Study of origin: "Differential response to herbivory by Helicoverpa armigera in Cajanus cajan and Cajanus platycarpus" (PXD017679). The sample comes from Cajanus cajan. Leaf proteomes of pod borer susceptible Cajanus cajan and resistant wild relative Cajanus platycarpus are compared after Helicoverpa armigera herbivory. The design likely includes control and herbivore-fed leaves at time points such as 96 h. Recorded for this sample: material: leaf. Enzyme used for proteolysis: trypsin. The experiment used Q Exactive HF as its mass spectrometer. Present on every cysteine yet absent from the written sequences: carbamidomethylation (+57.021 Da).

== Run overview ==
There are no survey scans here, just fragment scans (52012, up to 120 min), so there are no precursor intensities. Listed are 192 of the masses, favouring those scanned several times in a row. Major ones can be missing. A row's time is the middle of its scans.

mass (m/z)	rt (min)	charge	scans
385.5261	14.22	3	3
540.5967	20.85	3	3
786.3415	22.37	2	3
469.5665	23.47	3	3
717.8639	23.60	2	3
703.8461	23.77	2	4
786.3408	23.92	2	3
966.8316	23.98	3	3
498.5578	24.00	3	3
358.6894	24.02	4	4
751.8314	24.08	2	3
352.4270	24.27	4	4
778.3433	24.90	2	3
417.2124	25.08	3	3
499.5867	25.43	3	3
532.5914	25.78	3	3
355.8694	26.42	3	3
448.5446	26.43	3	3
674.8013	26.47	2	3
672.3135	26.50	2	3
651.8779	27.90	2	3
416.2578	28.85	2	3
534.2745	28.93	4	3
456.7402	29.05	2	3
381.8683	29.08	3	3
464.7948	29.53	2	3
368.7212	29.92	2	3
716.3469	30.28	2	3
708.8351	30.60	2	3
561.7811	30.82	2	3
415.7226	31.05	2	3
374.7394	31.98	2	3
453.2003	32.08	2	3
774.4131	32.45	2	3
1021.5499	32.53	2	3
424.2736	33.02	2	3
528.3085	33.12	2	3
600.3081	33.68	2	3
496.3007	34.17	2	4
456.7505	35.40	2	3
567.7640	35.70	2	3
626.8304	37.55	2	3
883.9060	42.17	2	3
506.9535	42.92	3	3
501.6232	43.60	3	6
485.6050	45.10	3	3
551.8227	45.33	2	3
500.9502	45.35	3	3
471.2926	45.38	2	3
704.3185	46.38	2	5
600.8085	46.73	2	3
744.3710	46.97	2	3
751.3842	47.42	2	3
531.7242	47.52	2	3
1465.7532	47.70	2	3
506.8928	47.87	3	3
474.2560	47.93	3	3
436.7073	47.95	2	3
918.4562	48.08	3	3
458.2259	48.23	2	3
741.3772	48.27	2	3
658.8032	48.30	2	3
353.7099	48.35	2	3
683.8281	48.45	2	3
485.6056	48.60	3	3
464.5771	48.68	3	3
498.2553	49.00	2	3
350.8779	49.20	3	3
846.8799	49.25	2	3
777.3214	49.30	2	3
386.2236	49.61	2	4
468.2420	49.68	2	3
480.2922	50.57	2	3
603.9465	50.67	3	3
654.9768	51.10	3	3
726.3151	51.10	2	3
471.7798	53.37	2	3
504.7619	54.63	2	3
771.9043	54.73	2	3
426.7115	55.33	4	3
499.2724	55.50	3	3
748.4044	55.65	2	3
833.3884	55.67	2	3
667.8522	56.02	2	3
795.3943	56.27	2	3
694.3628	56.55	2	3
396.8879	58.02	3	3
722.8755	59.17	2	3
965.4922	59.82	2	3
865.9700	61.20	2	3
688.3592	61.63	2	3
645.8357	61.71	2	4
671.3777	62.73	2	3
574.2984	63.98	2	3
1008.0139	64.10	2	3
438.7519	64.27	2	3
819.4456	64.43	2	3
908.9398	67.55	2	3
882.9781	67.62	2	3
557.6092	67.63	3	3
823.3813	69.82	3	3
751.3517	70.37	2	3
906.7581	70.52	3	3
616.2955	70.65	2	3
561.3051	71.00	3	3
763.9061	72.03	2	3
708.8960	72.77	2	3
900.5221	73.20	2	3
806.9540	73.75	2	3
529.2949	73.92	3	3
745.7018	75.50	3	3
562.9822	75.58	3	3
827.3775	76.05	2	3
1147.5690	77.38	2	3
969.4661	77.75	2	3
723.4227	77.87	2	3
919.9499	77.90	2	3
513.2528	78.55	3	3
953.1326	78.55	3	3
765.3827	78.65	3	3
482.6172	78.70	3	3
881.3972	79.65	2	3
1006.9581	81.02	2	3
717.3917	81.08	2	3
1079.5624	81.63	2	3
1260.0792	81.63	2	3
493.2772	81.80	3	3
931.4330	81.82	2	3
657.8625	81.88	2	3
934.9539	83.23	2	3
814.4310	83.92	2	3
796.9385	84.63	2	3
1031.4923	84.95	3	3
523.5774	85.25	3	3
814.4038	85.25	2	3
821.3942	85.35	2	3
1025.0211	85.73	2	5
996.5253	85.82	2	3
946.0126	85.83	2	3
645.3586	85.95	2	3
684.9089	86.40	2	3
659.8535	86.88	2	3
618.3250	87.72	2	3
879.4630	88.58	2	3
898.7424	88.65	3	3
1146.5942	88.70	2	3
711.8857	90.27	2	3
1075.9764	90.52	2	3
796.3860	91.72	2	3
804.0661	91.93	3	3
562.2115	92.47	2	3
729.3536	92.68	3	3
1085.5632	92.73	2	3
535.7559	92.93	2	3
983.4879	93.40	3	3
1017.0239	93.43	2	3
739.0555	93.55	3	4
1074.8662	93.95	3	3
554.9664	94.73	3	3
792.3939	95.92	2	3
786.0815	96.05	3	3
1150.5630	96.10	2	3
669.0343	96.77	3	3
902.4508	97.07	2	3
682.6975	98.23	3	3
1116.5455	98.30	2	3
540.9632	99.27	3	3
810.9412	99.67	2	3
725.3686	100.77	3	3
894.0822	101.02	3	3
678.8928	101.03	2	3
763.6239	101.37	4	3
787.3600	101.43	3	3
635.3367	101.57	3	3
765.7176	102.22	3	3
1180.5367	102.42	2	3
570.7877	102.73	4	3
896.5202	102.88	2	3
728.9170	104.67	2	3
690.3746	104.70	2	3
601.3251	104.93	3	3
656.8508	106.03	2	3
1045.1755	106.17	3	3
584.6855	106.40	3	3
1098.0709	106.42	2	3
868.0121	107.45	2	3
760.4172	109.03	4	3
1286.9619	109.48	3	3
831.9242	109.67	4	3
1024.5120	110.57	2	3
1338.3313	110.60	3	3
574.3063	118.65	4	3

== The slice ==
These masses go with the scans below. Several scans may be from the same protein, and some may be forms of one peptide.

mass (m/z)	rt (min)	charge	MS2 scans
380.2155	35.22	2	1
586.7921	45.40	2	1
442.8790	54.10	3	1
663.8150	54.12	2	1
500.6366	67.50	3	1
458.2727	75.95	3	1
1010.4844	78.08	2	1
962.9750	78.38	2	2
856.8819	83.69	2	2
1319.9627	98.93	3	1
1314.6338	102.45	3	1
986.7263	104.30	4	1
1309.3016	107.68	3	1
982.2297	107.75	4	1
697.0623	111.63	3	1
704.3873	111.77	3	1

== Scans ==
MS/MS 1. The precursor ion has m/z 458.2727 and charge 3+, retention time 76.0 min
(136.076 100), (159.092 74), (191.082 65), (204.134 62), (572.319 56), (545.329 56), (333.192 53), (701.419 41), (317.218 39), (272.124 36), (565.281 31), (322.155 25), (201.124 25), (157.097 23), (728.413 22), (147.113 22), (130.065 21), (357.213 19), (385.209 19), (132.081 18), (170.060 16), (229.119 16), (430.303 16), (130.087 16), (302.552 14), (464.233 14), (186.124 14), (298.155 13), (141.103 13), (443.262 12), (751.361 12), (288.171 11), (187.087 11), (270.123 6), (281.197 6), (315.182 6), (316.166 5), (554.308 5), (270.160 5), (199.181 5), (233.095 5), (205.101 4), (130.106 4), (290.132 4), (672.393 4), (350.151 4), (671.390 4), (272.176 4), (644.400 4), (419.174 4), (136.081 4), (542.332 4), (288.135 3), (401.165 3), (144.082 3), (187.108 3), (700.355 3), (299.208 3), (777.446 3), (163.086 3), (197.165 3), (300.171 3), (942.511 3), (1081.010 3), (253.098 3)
Peptide call: KWISGVGVDLIGK isolated at M+1 - confident, 99%
Protein: Ribulose bisphosphate carboxylase/oxygenase activase, chloroplastic (KK1_029791, A0A151S137)
Marked peaks: 159.092 is immonium W, 204.134 is y2, 572.319 is b5, 545.329 is y5, 701.419 is y7, 317.218 is y3, 272.124 is int(GVD), 728.413 is b7, 147.113 is y1, 357.213 is int(ISGV), 385.209 is int(GVDL), 430.303 is y4, 130.087 is y1-NH3, 186.124 is y2-H2O, 298.155 is b2-NH3, 315.182 is b2, 554.308 is b5-H2O, 672.393 is b6 iso1, 671.390 is b6, 644.400 is y6, 187.108 is y2-NH3, 299.208 is y3-H2O, 942.511 is b9

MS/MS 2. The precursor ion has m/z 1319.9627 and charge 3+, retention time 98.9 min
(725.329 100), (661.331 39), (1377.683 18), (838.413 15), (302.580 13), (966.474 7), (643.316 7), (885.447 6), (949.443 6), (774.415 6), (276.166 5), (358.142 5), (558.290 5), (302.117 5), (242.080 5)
Peptide call: LGGTTQYTVNNQM[Oxidation]VNATLMNIADNPTNVQLPGM[Oxidation]YNK - doubtful, 30% / LGGTTQYTVNNQMVNATLM[Oxidation]NIADNPTNVQLPGM[Oxidation]YNK - doubtful, 30%
Protein: Ribulose bisphosphate carboxylase/oxygenase activase, chloroplastic (KK1_029791, A0A151S137), if the peptide is right
Marked peaks, assuming the first: 725.329 is y6, 661.331 is y6-CH4SO, 1377.683 is y12, 838.413 is y7, 966.474 is y8, 949.443 is y8-NH3, 774.415 is y7-CH4SO, 558.290 is b6, 302.117 is int(PGM[Oxidation])

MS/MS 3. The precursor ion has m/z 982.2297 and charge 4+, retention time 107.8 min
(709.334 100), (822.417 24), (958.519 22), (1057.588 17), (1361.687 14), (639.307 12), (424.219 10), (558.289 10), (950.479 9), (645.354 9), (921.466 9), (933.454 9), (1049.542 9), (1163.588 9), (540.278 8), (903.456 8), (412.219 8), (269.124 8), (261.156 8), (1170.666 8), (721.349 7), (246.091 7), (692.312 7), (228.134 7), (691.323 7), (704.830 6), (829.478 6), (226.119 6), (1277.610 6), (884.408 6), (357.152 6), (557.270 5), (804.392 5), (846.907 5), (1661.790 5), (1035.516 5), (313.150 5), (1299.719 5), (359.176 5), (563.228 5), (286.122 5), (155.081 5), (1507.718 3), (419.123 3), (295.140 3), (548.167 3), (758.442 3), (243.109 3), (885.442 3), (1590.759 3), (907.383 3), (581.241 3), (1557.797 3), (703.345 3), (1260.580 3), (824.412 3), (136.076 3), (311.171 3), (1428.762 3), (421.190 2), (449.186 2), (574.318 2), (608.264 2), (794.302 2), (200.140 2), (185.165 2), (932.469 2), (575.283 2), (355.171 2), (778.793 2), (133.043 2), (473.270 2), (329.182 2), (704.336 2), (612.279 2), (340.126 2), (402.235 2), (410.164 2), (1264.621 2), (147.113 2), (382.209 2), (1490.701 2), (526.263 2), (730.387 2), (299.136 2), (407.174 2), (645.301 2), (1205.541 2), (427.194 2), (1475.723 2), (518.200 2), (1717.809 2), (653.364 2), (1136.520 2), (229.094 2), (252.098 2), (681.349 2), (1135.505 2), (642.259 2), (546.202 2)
Peptide call: LGGTTQYTVNNQMVNATLMNIADNPTNVQLPGMYNK - confident, 99%
Protein: Ribulose bisphosphate carboxylase/oxygenase activase, chloroplastic (KK1_029791, A0A151S137)
Marked peaks: 709.334 is y6, 822.417 is y7, 1361.687 is y12, 424.219 is y3, 558.289 is b6, 950.479 is y8, 921.466 is b9, 933.454 is y8-NH3, 1049.542 is y9, 1163.588 is y10, 540.278 is b6-H2O, 903.456 is b9-H2O, 412.219 is b5-H2O, 261.156 is y2, 721.349 is b7, 246.091 is int(MN), 692.312 is y6-NH3, 228.134 is b3, 1277.610 is b12, 357.152 is int(NNQ), 804.392 is b8-H2O, 1661.790 is y15, 1035.516 is b10, 313.150 is int(NPT), 359.176 is int(QMV), 563.228 is int(PGMYN), 286.122 is int(PGM), 155.081 is int(PG), 1507.718 is b14, 295.140 is int(NPT-H2O), 243.109 is int(NQ), 1590.759 is y14, 703.345 is b7-H2O, 1260.580 is b12-NH3, 136.076 is immonium Y, 311.171 is b4-H2O, 449.186 is int(PGMY), 200.140 is a3, 355.171 is y6++, 329.182 is b4, 612.279 is y5, 147.113 is y1, 1490.701 is b14-NH3, 427.194 is int(NPTN), 1475.723 is y13, 653.364 is int(PTNVQL), 229.094 is int(NN), 681.349 is y12++

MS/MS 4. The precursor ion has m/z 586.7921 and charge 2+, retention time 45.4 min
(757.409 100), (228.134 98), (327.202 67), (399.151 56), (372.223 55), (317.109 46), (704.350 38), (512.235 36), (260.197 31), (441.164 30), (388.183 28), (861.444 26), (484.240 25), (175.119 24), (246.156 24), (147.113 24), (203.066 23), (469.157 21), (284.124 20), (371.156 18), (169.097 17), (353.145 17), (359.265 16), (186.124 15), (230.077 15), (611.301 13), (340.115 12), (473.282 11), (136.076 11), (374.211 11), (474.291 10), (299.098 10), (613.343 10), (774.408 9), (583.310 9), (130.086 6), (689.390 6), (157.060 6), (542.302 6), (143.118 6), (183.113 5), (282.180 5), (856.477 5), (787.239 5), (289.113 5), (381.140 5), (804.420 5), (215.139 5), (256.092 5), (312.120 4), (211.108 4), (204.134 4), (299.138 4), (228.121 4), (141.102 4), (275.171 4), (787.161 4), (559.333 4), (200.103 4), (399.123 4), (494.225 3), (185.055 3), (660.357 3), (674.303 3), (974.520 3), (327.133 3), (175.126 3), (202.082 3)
Peptide call: none found

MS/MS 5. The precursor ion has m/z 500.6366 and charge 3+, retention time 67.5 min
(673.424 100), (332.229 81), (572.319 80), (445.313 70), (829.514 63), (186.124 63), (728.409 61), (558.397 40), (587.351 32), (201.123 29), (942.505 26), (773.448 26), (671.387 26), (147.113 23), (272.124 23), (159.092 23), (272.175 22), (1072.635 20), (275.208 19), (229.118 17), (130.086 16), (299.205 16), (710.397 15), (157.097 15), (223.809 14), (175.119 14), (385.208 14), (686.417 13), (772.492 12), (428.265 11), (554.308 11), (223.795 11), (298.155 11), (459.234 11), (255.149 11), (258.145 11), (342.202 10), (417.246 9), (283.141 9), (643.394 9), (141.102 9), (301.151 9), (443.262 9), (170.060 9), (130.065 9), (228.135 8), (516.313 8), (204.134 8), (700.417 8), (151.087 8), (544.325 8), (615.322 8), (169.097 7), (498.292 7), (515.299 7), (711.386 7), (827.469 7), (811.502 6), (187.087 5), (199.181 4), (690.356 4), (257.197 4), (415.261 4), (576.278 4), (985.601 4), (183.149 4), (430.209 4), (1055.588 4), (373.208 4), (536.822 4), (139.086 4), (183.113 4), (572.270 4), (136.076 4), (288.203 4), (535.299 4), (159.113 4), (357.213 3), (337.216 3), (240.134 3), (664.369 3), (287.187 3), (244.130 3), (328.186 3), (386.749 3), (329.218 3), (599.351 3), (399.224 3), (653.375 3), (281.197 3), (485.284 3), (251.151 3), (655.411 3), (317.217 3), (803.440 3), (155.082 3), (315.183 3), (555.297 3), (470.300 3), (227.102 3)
Peptide call: KWISGVGVDLIGKK - confident, 99%
Protein: Ribulose bisphosphate carboxylase/oxygenase activase, chloroplastic (KK1_029791, A0A151S137)
Marked peaks: 673.424 is y6, 332.229 is y3, 572.319 is b5, 445.313 is y4, 829.514 is y8, 186.124 is int(GK), 728.409 is b7, 558.397 is y5, 201.123 is int(IS), 942.505 is b9, 671.387 is b6, 147.113 is y1, 272.124 is int(GVD), 159.092 is immonium W, 1072.635 is y11, 275.208 is y2, 229.118 is int(DL), 130.086 is y1-NH3, 299.205 is int(IGK), 710.397 is b7-H2O, 157.097 is int(GV), 385.208 is int(GVDL), 772.492 is y7, 428.265 is b3, 554.308 is b5-H2O, 298.155 is b2-NH3, 258.145 is int(ISG), 342.202 is int(DLI), 643.394 is a6, 301.151 is int(SGVG), 700.417 is a7, 544.325 is a5, 515.299 is b4, 711.386 is b7-NH3, 827.469 is b8, 811.502 is y8-H2O, 257.197 is y2-H2O, 415.261 is y8++, 985.601 is y10, 1055.588 is b10, 536.822 is y11++, 183.113 is int(IS-H2O), 357.213 is int(ISGV), 337.216 is y6++, 240.134 is int(ISG-H2O), 287.187 is a2, 244.130 is int(SGV), 328.186 is int(VDL), 386.749 is y7++, 399.224 is int(DLIG), 653.375 is b6-H2O, 655.411 is y6-H2O, 315.183 is b2, 555.297 is b5-NH3

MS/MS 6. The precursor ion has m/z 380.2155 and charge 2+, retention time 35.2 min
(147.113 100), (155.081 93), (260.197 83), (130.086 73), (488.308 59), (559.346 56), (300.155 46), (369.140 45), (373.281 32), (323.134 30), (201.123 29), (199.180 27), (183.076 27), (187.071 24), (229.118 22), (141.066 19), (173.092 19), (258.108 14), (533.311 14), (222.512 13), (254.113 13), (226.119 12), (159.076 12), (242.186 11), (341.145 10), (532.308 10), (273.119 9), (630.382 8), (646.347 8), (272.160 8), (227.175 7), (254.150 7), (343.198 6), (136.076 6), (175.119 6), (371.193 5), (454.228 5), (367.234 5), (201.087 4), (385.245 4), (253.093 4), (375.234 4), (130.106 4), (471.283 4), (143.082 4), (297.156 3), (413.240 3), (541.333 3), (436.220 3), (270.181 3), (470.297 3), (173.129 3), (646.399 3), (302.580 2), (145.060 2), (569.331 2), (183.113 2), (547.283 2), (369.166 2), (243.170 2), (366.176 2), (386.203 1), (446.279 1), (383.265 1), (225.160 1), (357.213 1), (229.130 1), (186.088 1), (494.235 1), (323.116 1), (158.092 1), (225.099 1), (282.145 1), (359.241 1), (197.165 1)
Peptide call: EAADIIK - confident, 99%
Protein: Ribulose bisphosphate carboxylase/oxygenase activase, chloroplastic (KK1_029791, A0A151S137)
Marked peaks: 147.113 is y1, 260.197 is y2, 130.086 is y1-NH3, 488.308 is y4, 559.346 is y5, 300.155 is int(ADI), 369.140 is b4-H2O, 373.281 is y3, 201.123 is int(DI-CO), 199.180 is int(II-CO), 183.076 is b2-H2O, 187.071 is int(AD), 229.118 is int(DI), 173.092 is a2, 258.108 is int(AAD), 254.113 is b3-H2O, 159.076 is int(AD-CO), 242.186 is y2-H2O, 630.382 is y6, 227.175 is int(II), 371.193 is int(AADI), 201.087 is b2, 471.283 is y4-NH3, 143.082 is int(AA), 413.240 is int(ADII), 541.333 is y5-H2O, 470.297 is y4-H2O, 243.170 is y2-NH3

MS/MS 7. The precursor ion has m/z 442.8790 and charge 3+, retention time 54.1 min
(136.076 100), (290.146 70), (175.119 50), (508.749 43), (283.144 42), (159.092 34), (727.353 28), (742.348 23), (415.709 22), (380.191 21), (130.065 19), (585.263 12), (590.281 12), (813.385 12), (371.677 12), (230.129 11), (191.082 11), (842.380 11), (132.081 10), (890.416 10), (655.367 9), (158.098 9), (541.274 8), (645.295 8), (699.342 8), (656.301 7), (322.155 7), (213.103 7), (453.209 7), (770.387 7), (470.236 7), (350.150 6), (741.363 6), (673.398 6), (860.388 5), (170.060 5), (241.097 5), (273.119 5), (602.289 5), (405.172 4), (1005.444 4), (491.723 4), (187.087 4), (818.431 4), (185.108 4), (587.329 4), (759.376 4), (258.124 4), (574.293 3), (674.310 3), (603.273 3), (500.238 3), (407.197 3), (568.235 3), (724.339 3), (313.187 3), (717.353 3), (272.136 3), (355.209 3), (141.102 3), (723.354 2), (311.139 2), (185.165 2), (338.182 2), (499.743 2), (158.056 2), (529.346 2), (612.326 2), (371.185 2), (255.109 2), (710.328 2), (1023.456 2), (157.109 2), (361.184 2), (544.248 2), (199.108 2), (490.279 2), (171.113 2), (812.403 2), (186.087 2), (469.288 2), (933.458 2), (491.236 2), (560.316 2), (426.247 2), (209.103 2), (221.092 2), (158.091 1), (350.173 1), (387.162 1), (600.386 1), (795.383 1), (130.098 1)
Peptide call: FYWAPTRDDR - confident, 99%
Protein: Ribulose bisphosphate carboxylase/oxygenase activase, chloroplastic (KK1_029791, A0A151S137)
Marked peaks: 136.076 is immonium Y, 290.146 is y2, 175.119 is y1, 508.749 is y8++, 283.144 is a2, 159.092 is immonium W, 742.348 is y6-NH3, 415.709 is y7++, 380.191 is y6++, 585.263 is int(PTRDD), 590.281 is y9++, 813.385 is y7-NH3, 371.677 is y6-NH3++, 230.129 is int(WA-CO), 645.295 is y5-NH3, 322.155 is int(YW-CO), 470.236 is int(PTRD), 350.150 is int(YW), 741.363 is y6-H2O, 273.119 is y2-NH3, 405.172 is y3, 759.376 is y6, 258.124 is int(WA), 500.238 is y8-NH3++, 407.197 is y7-NH3++, 272.136 is y2-H2O, 355.209 is int(PTR), 311.139 is b2, 499.743 is y8-H2O++, 371.185 is y6-H2O++, 157.109 is y1-H2O, 544.248 is y4-NH3, 199.108 is int(PT), 171.113 is int(PT-CO), 812.403 is y7-H2O, 426.247 is int(APTR), 158.091 is y1-NH3, 387.162 is y3-H2O

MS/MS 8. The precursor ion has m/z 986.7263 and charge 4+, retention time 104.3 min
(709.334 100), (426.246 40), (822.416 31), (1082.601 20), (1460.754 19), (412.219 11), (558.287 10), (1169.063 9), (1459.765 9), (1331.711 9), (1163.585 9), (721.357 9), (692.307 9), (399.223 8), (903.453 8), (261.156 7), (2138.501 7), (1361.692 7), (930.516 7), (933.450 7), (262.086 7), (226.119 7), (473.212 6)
Peptide call: LGGTTQYTVNNQM[Oxidation]VNATLMNIADNPTNVQLPGMYNK isolated at M+2 - doubtful, 25% / LGGTTQYTVNNQMVNATLM[Oxidation]NIADNPTNVQLPGMYNK isolated at M+2 - doubtful, 25%
Protein: Ribulose bisphosphate carboxylase/oxygenase activase, chloroplastic (KK1_029791, A0A151S137), if the peptide is right
Marked peaks, assuming the first: 709.334 is y6, 822.416 is y7, 412.219 is b5-H2O, 558.287 is b6, 1163.585 is y10, 721.357 is b7, 692.307 is y6-NH3, 903.453 is b9-H2O, 261.156 is y2, 1361.692 is y12, 933.450 is y8-NH3

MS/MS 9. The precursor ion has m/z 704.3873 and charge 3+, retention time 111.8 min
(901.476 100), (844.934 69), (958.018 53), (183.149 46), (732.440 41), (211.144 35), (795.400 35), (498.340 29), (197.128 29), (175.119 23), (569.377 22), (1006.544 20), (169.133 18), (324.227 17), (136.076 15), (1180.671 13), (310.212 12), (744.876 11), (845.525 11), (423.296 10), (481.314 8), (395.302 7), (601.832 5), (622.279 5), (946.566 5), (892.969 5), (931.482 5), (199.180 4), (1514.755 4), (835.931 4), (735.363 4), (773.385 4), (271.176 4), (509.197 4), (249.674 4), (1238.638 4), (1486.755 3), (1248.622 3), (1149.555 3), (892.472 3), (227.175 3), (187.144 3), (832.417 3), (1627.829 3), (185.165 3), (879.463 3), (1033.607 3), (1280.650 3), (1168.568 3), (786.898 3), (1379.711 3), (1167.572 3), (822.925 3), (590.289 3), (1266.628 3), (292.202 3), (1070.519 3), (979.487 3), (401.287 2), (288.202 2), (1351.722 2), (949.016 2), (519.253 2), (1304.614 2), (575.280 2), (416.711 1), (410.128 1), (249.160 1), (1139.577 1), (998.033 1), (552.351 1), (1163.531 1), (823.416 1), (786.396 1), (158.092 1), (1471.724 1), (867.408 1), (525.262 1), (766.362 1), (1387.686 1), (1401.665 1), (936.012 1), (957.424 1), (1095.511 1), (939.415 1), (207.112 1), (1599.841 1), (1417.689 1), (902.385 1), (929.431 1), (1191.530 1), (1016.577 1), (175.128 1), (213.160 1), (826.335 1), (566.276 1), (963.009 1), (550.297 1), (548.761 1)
Peptide call: VPIIVTGNDFSTLYAPLIR, carrying a sodium ion in place of a proton (+21.982 Da) at an undetermined site - fairly confident, 90%
Protein: Ribulose bisphosphate carboxylase/oxygenase activase, chloroplastic (KK1_029791, A0A151S137)
Marked peaks: 901.476 is y16++, 844.934 is y15++, 958.018 is y17++, 183.149 is int(PI-CO), 732.440 is y6, 211.144 is int(PI), 795.400 is y14++, 498.340 is y4, 197.128 is b2, 175.119 is y1, 569.377 is y5, 1006.544 is y18++, 169.133 is a2, 324.227 is int(PII), 136.076 is immonium Y, 1180.671 is y10, 310.212 is b3, 744.876 is y13++, 845.525 is y7, 423.296 is b4, 481.314 is y4-NH3, 395.302 is a4, 946.566 is y8, 892.969 is y16-NH3++, 931.482 is b9, 199.180 is int(II-CO), 835.931 is y15-H2O++, 271.176 is y2-NH3, 249.674 is y4++, 1238.638 is a12, 1248.622 is b12-H2O, 892.472 is y16-H2O++, 227.175 is int(II), 185.165 is int(IV-CO), 1033.607 is y9, 1379.711 is b13, 1266.628 is b12, 292.202 is b3-H2O, 401.287 is y3, 288.202 is y2, 1351.722 is a13, 949.016 is y17-H2O++, 410.128 is int(TGND[Cation:Na]), 998.033 is y18-NH3++, 552.351 is y5-NH3, 786.396 is y14-H2O++, 158.092 is y1-NH3, 1471.724 is y13-NH3, 1016.577 is y9-NH3, 213.160 is int(IV)

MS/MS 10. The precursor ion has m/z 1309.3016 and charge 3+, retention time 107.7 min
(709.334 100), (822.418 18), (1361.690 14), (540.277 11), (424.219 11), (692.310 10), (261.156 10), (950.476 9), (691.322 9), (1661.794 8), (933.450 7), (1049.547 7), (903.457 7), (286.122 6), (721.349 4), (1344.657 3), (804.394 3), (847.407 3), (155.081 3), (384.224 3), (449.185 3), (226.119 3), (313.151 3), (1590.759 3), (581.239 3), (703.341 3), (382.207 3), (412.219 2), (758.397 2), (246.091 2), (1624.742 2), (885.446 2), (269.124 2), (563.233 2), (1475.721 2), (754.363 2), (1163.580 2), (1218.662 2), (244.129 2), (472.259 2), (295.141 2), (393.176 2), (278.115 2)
Same neutral mass as scan 3, at another charge and at about the same time. Recurring here: that scan's y7, y8, y9, y10, y12, y13, y14 and y15.
Peptide call: LGGTTQYTVNNQMVNATLMNIADNPTNVQLPGMYNK - fairly confident, 90%
Protein: Ribulose bisphosphate carboxylase/oxygenase activase, chloroplastic (KK1_029791, A0A151S137)
Marked peaks: 709.334 is y6, 822.418 is y7, 1361.690 is y12, 540.277 is b6-H2O, 424.219 is y3, 692.310 is y6-NH3, 261.156 is y2, 950.476 is y8, 1661.794 is y15, 933.450 is y8-NH3, 1049.547 is y9, 903.457 is b9-H2O, 286.122 is int(PGM), 721.349 is b7, 1344.657 is y12-NH3, 804.394 is b8-H2O, 155.081 is int(PG), 449.185 is int(PGMY), 313.151 is int(NPT), 1590.759 is y14, 703.341 is b7-H2O, 412.219 is b5-H2O, 246.091 is int(MN), 1475.721 is y13, 1163.580 is y10, 244.129 is y2-NH3, 472.259 is int(LMNI), 295.141 is int(NPT-H2O), 393.176 is int(TQY), 278.115 is int(YN)

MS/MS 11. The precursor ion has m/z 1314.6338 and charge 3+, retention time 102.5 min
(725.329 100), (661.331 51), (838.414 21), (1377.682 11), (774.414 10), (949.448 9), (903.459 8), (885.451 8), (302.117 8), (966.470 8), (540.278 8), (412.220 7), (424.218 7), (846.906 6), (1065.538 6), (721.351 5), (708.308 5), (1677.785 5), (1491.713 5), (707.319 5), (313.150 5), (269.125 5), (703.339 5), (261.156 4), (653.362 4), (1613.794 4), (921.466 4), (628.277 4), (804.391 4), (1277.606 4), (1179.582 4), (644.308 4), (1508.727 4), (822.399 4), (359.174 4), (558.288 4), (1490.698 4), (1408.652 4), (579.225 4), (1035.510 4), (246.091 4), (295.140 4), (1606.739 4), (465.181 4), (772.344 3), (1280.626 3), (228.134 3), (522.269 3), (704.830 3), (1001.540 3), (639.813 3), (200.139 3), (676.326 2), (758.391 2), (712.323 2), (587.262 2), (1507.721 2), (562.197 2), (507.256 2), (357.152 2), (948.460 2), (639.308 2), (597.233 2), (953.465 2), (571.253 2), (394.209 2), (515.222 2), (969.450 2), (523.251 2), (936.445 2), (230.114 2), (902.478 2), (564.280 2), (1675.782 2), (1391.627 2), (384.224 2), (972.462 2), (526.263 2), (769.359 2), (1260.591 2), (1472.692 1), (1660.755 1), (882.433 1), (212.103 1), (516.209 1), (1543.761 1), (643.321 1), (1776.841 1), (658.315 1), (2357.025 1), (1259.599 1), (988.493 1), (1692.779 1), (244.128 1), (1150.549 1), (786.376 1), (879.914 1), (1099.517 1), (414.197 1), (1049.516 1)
Relative to scan 3, the neutral mass is about 15.99 Da heavier. Shared peaks include that scan's b6, b7, b9, b10, b12, b14, y2 and y3. Shifted by that mass: scan 3's y5 to 628.277, y6 to 725.329, y7 to 838.414, y8 to 966.470, y9 to 1065.538.
Peptide call: LGGTTQYTVNNQMVNATLMNIADNPTNVQLPGM[Oxidation]YNK - confident, 99%
Protein: Ribulose bisphosphate carboxylase/oxygenase activase, chloroplastic (KK1_029791, A0A151S137)
Marked peaks: 725.329 is y6, 661.331 is y6-CH4SO, 838.414 is y7, 1377.682 is y12, 774.414 is y7-CH4SO, 949.448 is y8-NH3, 903.459 is b9-H2O, 302.117 is int(PGM[Oxidation]), 966.470 is y8, 540.278 is b6-H2O, 412.220 is b5-H2O, 424.218 is y3, 1065.538 is y9, 721.351 is b7, 708.308 is y6-NH3, 1677.785 is y15, 1491.713 is y13, 313.150 is int(NPT), 703.339 is b7-H2O, 261.156 is y2, 653.362 is int(PTNVQL), 1613.794 is y15-CH4SO, 921.466 is b9, 628.277 is y5, 804.391 is b8-H2O, 1277.606 is b12, 1179.582 is y10, 822.399 is b8, 359.174 is int(QMV), 558.288 is b6, 1490.698 is b14-NH3, 1408.652 is b13, 579.225 is int(PGM[Oxidation]YN), 1035.510 is b10, 246.091 is int(MN), 295.140 is int(NPT-H2O), 1606.739 is y14, 465.181 is int(PGM[Oxidation]Y), 1280.626 is y11, 228.134 is b3, 1001.540 is y9-CH4SO, 200.139 is a3, 1507.721 is b14, 507.256 is y4-CH4SO, 357.152 is int(NNQ), 571.253 is y4, 230.114 is int(TQ), 902.478 is y8-CH4SO, 564.280 is y5-CH4SO, 1675.782 is b16-NH3, 1391.627 is b13-NH3, 1260.591 is b12-NH3, 1660.755 is y15-NH3, 212.103 is int(NP), 1259.599 is b12-H2O, 244.128 is y2-NH3, 414.197 is int(NIAD)

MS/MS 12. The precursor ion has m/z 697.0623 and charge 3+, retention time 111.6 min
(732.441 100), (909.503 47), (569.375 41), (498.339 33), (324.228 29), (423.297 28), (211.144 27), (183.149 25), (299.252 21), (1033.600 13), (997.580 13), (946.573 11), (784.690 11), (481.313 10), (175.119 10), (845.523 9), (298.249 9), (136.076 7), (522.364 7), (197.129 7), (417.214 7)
Relative to scan 9, the neutral mass is about 21.97 Da lighter. Shared peaks include that scan's b4, y1, y4, y5, y6, y7, y8 and y9. Moved by the same mass: scan 9's b9 to 909.503.
Peptide call: VPIIVTGNDFSTLYAPLIR - confident, 99%
Protein: Ribulose bisphosphate carboxylase/oxygenase activase, chloroplastic (KK1_029791, A0A151S137)
Marked peaks: 732.441 is y6, 909.503 is b9, 569.375 is y5, 498.339 is y4, 324.228 is int(PII), 423.297 is b4, 211.144 is int(PI), 183.149 is int(PI-CO), 1033.600 is y9, 946.573 is y8, 481.313 is y4-NH3, 175.119 is y1, 845.523 is y7, 136.076 is immonium Y, 522.364 is b5, 197.129 is b2

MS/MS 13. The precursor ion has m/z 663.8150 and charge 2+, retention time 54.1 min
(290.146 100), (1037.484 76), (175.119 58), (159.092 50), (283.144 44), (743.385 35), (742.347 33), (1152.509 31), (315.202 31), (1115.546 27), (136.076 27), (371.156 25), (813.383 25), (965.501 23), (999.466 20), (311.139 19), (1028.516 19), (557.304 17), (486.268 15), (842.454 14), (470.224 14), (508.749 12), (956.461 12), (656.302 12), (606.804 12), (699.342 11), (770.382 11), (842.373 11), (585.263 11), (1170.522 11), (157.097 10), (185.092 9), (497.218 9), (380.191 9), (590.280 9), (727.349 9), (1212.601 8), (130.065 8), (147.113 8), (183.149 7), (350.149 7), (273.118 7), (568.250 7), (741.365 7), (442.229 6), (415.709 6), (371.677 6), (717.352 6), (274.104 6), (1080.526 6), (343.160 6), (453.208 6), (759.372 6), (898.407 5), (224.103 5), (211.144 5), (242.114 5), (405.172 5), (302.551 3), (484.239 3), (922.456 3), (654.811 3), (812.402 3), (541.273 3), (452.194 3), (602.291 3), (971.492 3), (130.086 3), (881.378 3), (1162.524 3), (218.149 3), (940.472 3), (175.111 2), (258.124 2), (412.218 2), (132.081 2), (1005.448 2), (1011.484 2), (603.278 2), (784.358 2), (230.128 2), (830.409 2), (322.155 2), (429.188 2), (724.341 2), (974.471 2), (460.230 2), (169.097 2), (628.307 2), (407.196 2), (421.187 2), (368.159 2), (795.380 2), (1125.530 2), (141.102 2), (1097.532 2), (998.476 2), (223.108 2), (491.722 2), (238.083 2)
The same neutral mass as scan 7, in a different charge state and at about the same time. Shared peaks include scan 7's y1, y2, y3, y6, y6++, y7++, y8++ and y9++.
Peptide call: FYWAPTRDDR - confident, 99%
Protein: Ribulose bisphosphate carboxylase/oxygenase activase, chloroplastic (KK1_029791, A0A151S137)
Marked peaks: 290.146 is y2, 1037.484 is b8, 175.119 is y1, 159.092 is immonium W, 283.144 is a2, 742.347 is y6-NH3, 1152.509 is b9, 136.076 is immonium Y, 813.383 is y7-NH3, 999.466 is y8-NH3, 311.139 is b2, 508.749 is y8++, 585.263 is int(PTRDD), 497.218 is b3, 380.191 is y6++, 590.280 is y9++, 350.149 is int(YW), 273.118 is y2-NH3, 568.250 is b4, 741.365 is y6-H2O, 415.709 is y7++, 371.677 is y6-NH3++, 759.372 is y6, 405.172 is y3, 922.456 is b7, 654.811 is prec-H2O++, 812.402 is y7-H2O, 1162.524 is y9-NH3, 258.124 is int(WA), 230.128 is int(WA-CO), 830.409 is y7, 322.155 is int(YW-CO), 169.097 is int(AP), 407.196 is y7-NH3++, 421.187 is int(YWA), 141.102 is int(AP-CO), 998.476 is y8-H2O
Probable co-eluting peptide: IPSGEVWAGNPAK/2 at m/z 663.35, with 147.113 is y1, 211.144 is b2, 218.149 is y2, 315.202 is y3, 484.239 is b5, 486.268 is y5, 557.304 is y6, 743.385 is y7, 842.454 is y8, 971.492 is y9, 1011.484 is b10, 1028.516 is y10, 1115.546 is y11, 1212.601 is y12

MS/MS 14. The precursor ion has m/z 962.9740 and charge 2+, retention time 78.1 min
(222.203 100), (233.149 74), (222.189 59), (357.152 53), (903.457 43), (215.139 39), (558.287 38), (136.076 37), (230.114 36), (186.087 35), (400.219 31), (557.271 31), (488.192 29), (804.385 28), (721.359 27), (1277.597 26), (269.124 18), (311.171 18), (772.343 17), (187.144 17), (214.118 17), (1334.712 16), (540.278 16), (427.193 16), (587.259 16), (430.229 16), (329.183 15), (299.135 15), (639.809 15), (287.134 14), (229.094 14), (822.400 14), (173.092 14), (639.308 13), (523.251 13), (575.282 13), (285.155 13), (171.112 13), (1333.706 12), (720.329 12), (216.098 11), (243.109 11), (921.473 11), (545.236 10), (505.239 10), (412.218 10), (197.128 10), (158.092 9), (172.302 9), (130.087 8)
Against scan 3, this peptide measures about 2000.96 Da lighter. The peaks in common include scan 3's b4, b6, b7, b9 and b12.
Peptide call: LGGTTQYTVNNQMVNATL - confident, 99%
Protein: Ribulose bisphosphate carboxylase/oxygenase activase, chloroplastic (KK1_029791, A0A151S137)
Marked peaks: 233.149 is y2, 357.152 is int(NNQ), 903.457 is b9-H2O, 215.139 is y2-H2O, 558.287 is b6, 136.076 is immonium Y, 400.219 is y4-H2O, 488.192 is int(NNQM), 804.385 is b8-H2O, 721.359 is b7, 1277.597 is b12, 269.124 is int(NAT-H2O), 311.171 is b4-H2O, 540.278 is b6-H2O, 430.229 is b5, 329.183 is b4, 287.134 is int(NAT), 822.400 is b8, 285.155 is int(VNA), 171.112 is b2, 216.098 is int(GGT), 921.473 is b9, 412.218 is b5-H2O

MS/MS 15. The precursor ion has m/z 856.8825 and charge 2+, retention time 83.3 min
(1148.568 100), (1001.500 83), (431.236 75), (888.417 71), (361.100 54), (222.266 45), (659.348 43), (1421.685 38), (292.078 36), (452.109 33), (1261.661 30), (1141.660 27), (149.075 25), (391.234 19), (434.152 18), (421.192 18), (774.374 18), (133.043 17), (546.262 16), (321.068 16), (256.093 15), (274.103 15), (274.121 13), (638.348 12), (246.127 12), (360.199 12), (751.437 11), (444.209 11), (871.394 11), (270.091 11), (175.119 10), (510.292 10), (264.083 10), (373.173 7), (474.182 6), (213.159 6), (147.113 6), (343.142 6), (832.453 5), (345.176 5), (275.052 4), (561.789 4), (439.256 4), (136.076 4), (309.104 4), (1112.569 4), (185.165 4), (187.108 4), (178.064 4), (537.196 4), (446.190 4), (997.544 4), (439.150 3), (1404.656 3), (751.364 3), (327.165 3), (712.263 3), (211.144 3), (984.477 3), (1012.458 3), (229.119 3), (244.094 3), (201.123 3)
Peptide call: MCCLFINDLDAGAGR - confident, 99%
Protein: Ribulose bisphosphate carboxylase/oxygenase activase, chloroplastic (KK1_029791, A0A151S137)
Marked peaks: 1148.568 is y11, 1001.500 is y10, 431.236 is y5, 888.417 is y9, 659.348 is y7, 1421.685 is y13, 292.078 is b2, 452.109 is b3, 1261.661 is y12, 434.152 is int(CCL), 421.192 is int(CLF), 774.374 is y8, 133.043 is immonium C(cam), 546.262 is y6, 321.068 is int(CC), 274.121 is int(CL), 246.127 is int(CL-CO), 360.199 is y4, 871.394 is y9-NH3, 175.119 is y1, 264.083 is a2, 1404.656 is y13-NH3, 712.263 is b5, 984.477 is y10-NH3, 229.119 is int(DL), 244.094 is int(DAG), 201.123 is int(DL-CO)
Probable co-eluting peptide: ASDVAQPLVEAQIPFK/2 at m/z 856.96, with 147.113 is y1, 274.103 is b3, 373.173 is b4, 391.234 is y3, 444.209 is b5, 832.453 is y7, 1141.660 is y10

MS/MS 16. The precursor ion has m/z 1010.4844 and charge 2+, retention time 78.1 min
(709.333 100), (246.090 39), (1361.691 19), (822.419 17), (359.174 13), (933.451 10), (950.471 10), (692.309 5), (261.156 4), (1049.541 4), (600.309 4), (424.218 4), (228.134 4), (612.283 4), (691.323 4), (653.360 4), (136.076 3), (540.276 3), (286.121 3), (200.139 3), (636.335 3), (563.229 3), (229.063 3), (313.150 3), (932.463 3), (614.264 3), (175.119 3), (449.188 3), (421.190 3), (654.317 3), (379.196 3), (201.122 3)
Against scan 10, this peptide measures about 1905.93 Da lighter. Recurring here: that scan's y2, y3, y6, y7, y8, y9 and y12.
Peptide call: MNIADNPTNVQLPGMYNK - confident, 99%
Protein: Ribulose bisphosphate carboxylase/oxygenase activase, chloroplastic (KK1_029791, A0A151S137)
Marked peaks: 709.333 is y6, 246.090 is b2, 1361.691 is y12, 822.419 is y7, 359.174 is b3, 933.451 is y8-NH3, 950.471 is y8, 692.309 is y6-NH3, 261.156 is y2, 1049.541 is y9, 424.218 is y3, 228.134 is int(NI), 612.283 is y5, 653.360 is int(PTNVQL), 136.076 is immonium Y, 540.276 is int(PTNVQ), 286.121 is int(PGM), 200.139 is int(NI-CO), 563.229 is int(PGMYN), 229.063 is b2-NH3, 313.150 is int(NPT), 449.188 is int(PGMY)

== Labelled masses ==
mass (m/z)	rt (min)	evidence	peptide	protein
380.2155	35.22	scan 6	EAADIIK	Ribulose bisphosphate carboxylase/oxygenase activase, chloroplastic (A0A151S137)
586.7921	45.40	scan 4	not assigned	-
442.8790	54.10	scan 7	FYWAPTRDDR	Ribulose bisphosphate carboxylase/oxygenase activase, chloroplastic (A0A151S137)
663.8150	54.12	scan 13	FYWAPTRDDR	Ribulose bisphosphate carboxylase/oxygenase activase, chloroplastic (A0A151S137)
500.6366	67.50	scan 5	KWISGVGVDLIGKK	Ribulose bisphosphate carboxylase/oxygenase activase, chloroplastic (A0A151S137)
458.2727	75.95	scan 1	KWISGVGVDLIGK isolated at M+1	Ribulose bisphosphate carboxylase/oxygenase activase, chloroplastic (A0A151S137)
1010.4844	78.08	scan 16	MNIADNPTNVQLPGMYNK	Ribulose bisphosphate carboxylase/oxygenase activase, chloroplastic (A0A151S137)
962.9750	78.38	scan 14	LGGTTQYTVNNQMVNATL	Ribulose bisphosphate carboxylase/oxygenase activase, chloroplastic (A0A151S137)
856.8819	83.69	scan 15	MCCLFINDLDAGAGR	Ribulose bisphosphate carboxylase/oxygenase activase, chloroplastic (A0A151S137)
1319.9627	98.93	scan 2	LGGTTQYTVNNQM[Oxidation]VNATLMNIADNPTNVQLPGM[Oxidation]YNK (only a guess)	Ribulose bisphosphate carboxylase/oxygenase activase, chloroplastic (A0A151S137), if the peptide is right
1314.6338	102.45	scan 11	LGGTTQYTVNNQMVNATLMNIADNPTNVQLPGM[Oxidation]YNK	Ribulose bisphosphate carboxylase/oxygenase activase, chloroplastic (A0A151S137)
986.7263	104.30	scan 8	LGGTTQYTVNNQM[Oxidation]VNATLMNIADNPTNVQLPGMYNK isolated at M+2 (only a guess)	Ribulose bisphosphate carboxylase/oxygenase activase, chloroplastic (A0A151S137), if the peptide is right
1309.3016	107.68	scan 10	LGGTTQYTVNNQMVNATLMNIADNPTNVQLPGMYNK	Ribulose bisphosphate carboxylase/oxygenase activase, chloroplastic (A0A151S137)
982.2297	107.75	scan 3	LGGTTQYTVNNQMVNATLMNIADNPTNVQLPGMYNK	Ribulose bisphosphate carboxylase/oxygenase activase, chloroplastic (A0A151S137)
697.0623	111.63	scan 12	VPIIVTGNDFSTLYAPLIR	Ribulose bisphosphate carboxylase/oxygenase activase, chloroplastic (A0A151S137)
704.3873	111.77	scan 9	VPIIVTGNDFSTLYAPLIR and a sodium ion in place of a proton (+21.982 Da), position not fixed by the fragments	Ribulose bisphosphate carboxylase/oxygenase activase, chloroplastic (A0A151S137)

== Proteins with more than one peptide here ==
- Scans 1, 3, 5, 6, 7, 9, 10, 11, 12, 13, 14, 15 and 16: 9 peptides of Ribulose bisphosphate carboxylase/oxygenase activase, chloroplastic (KK1_029791, A0A151S137). These scans cover residues 200-206, 210-260, 266-284, 291-300 and 347-360 of its 462 residues. Scans 2 and 8 may belong here too.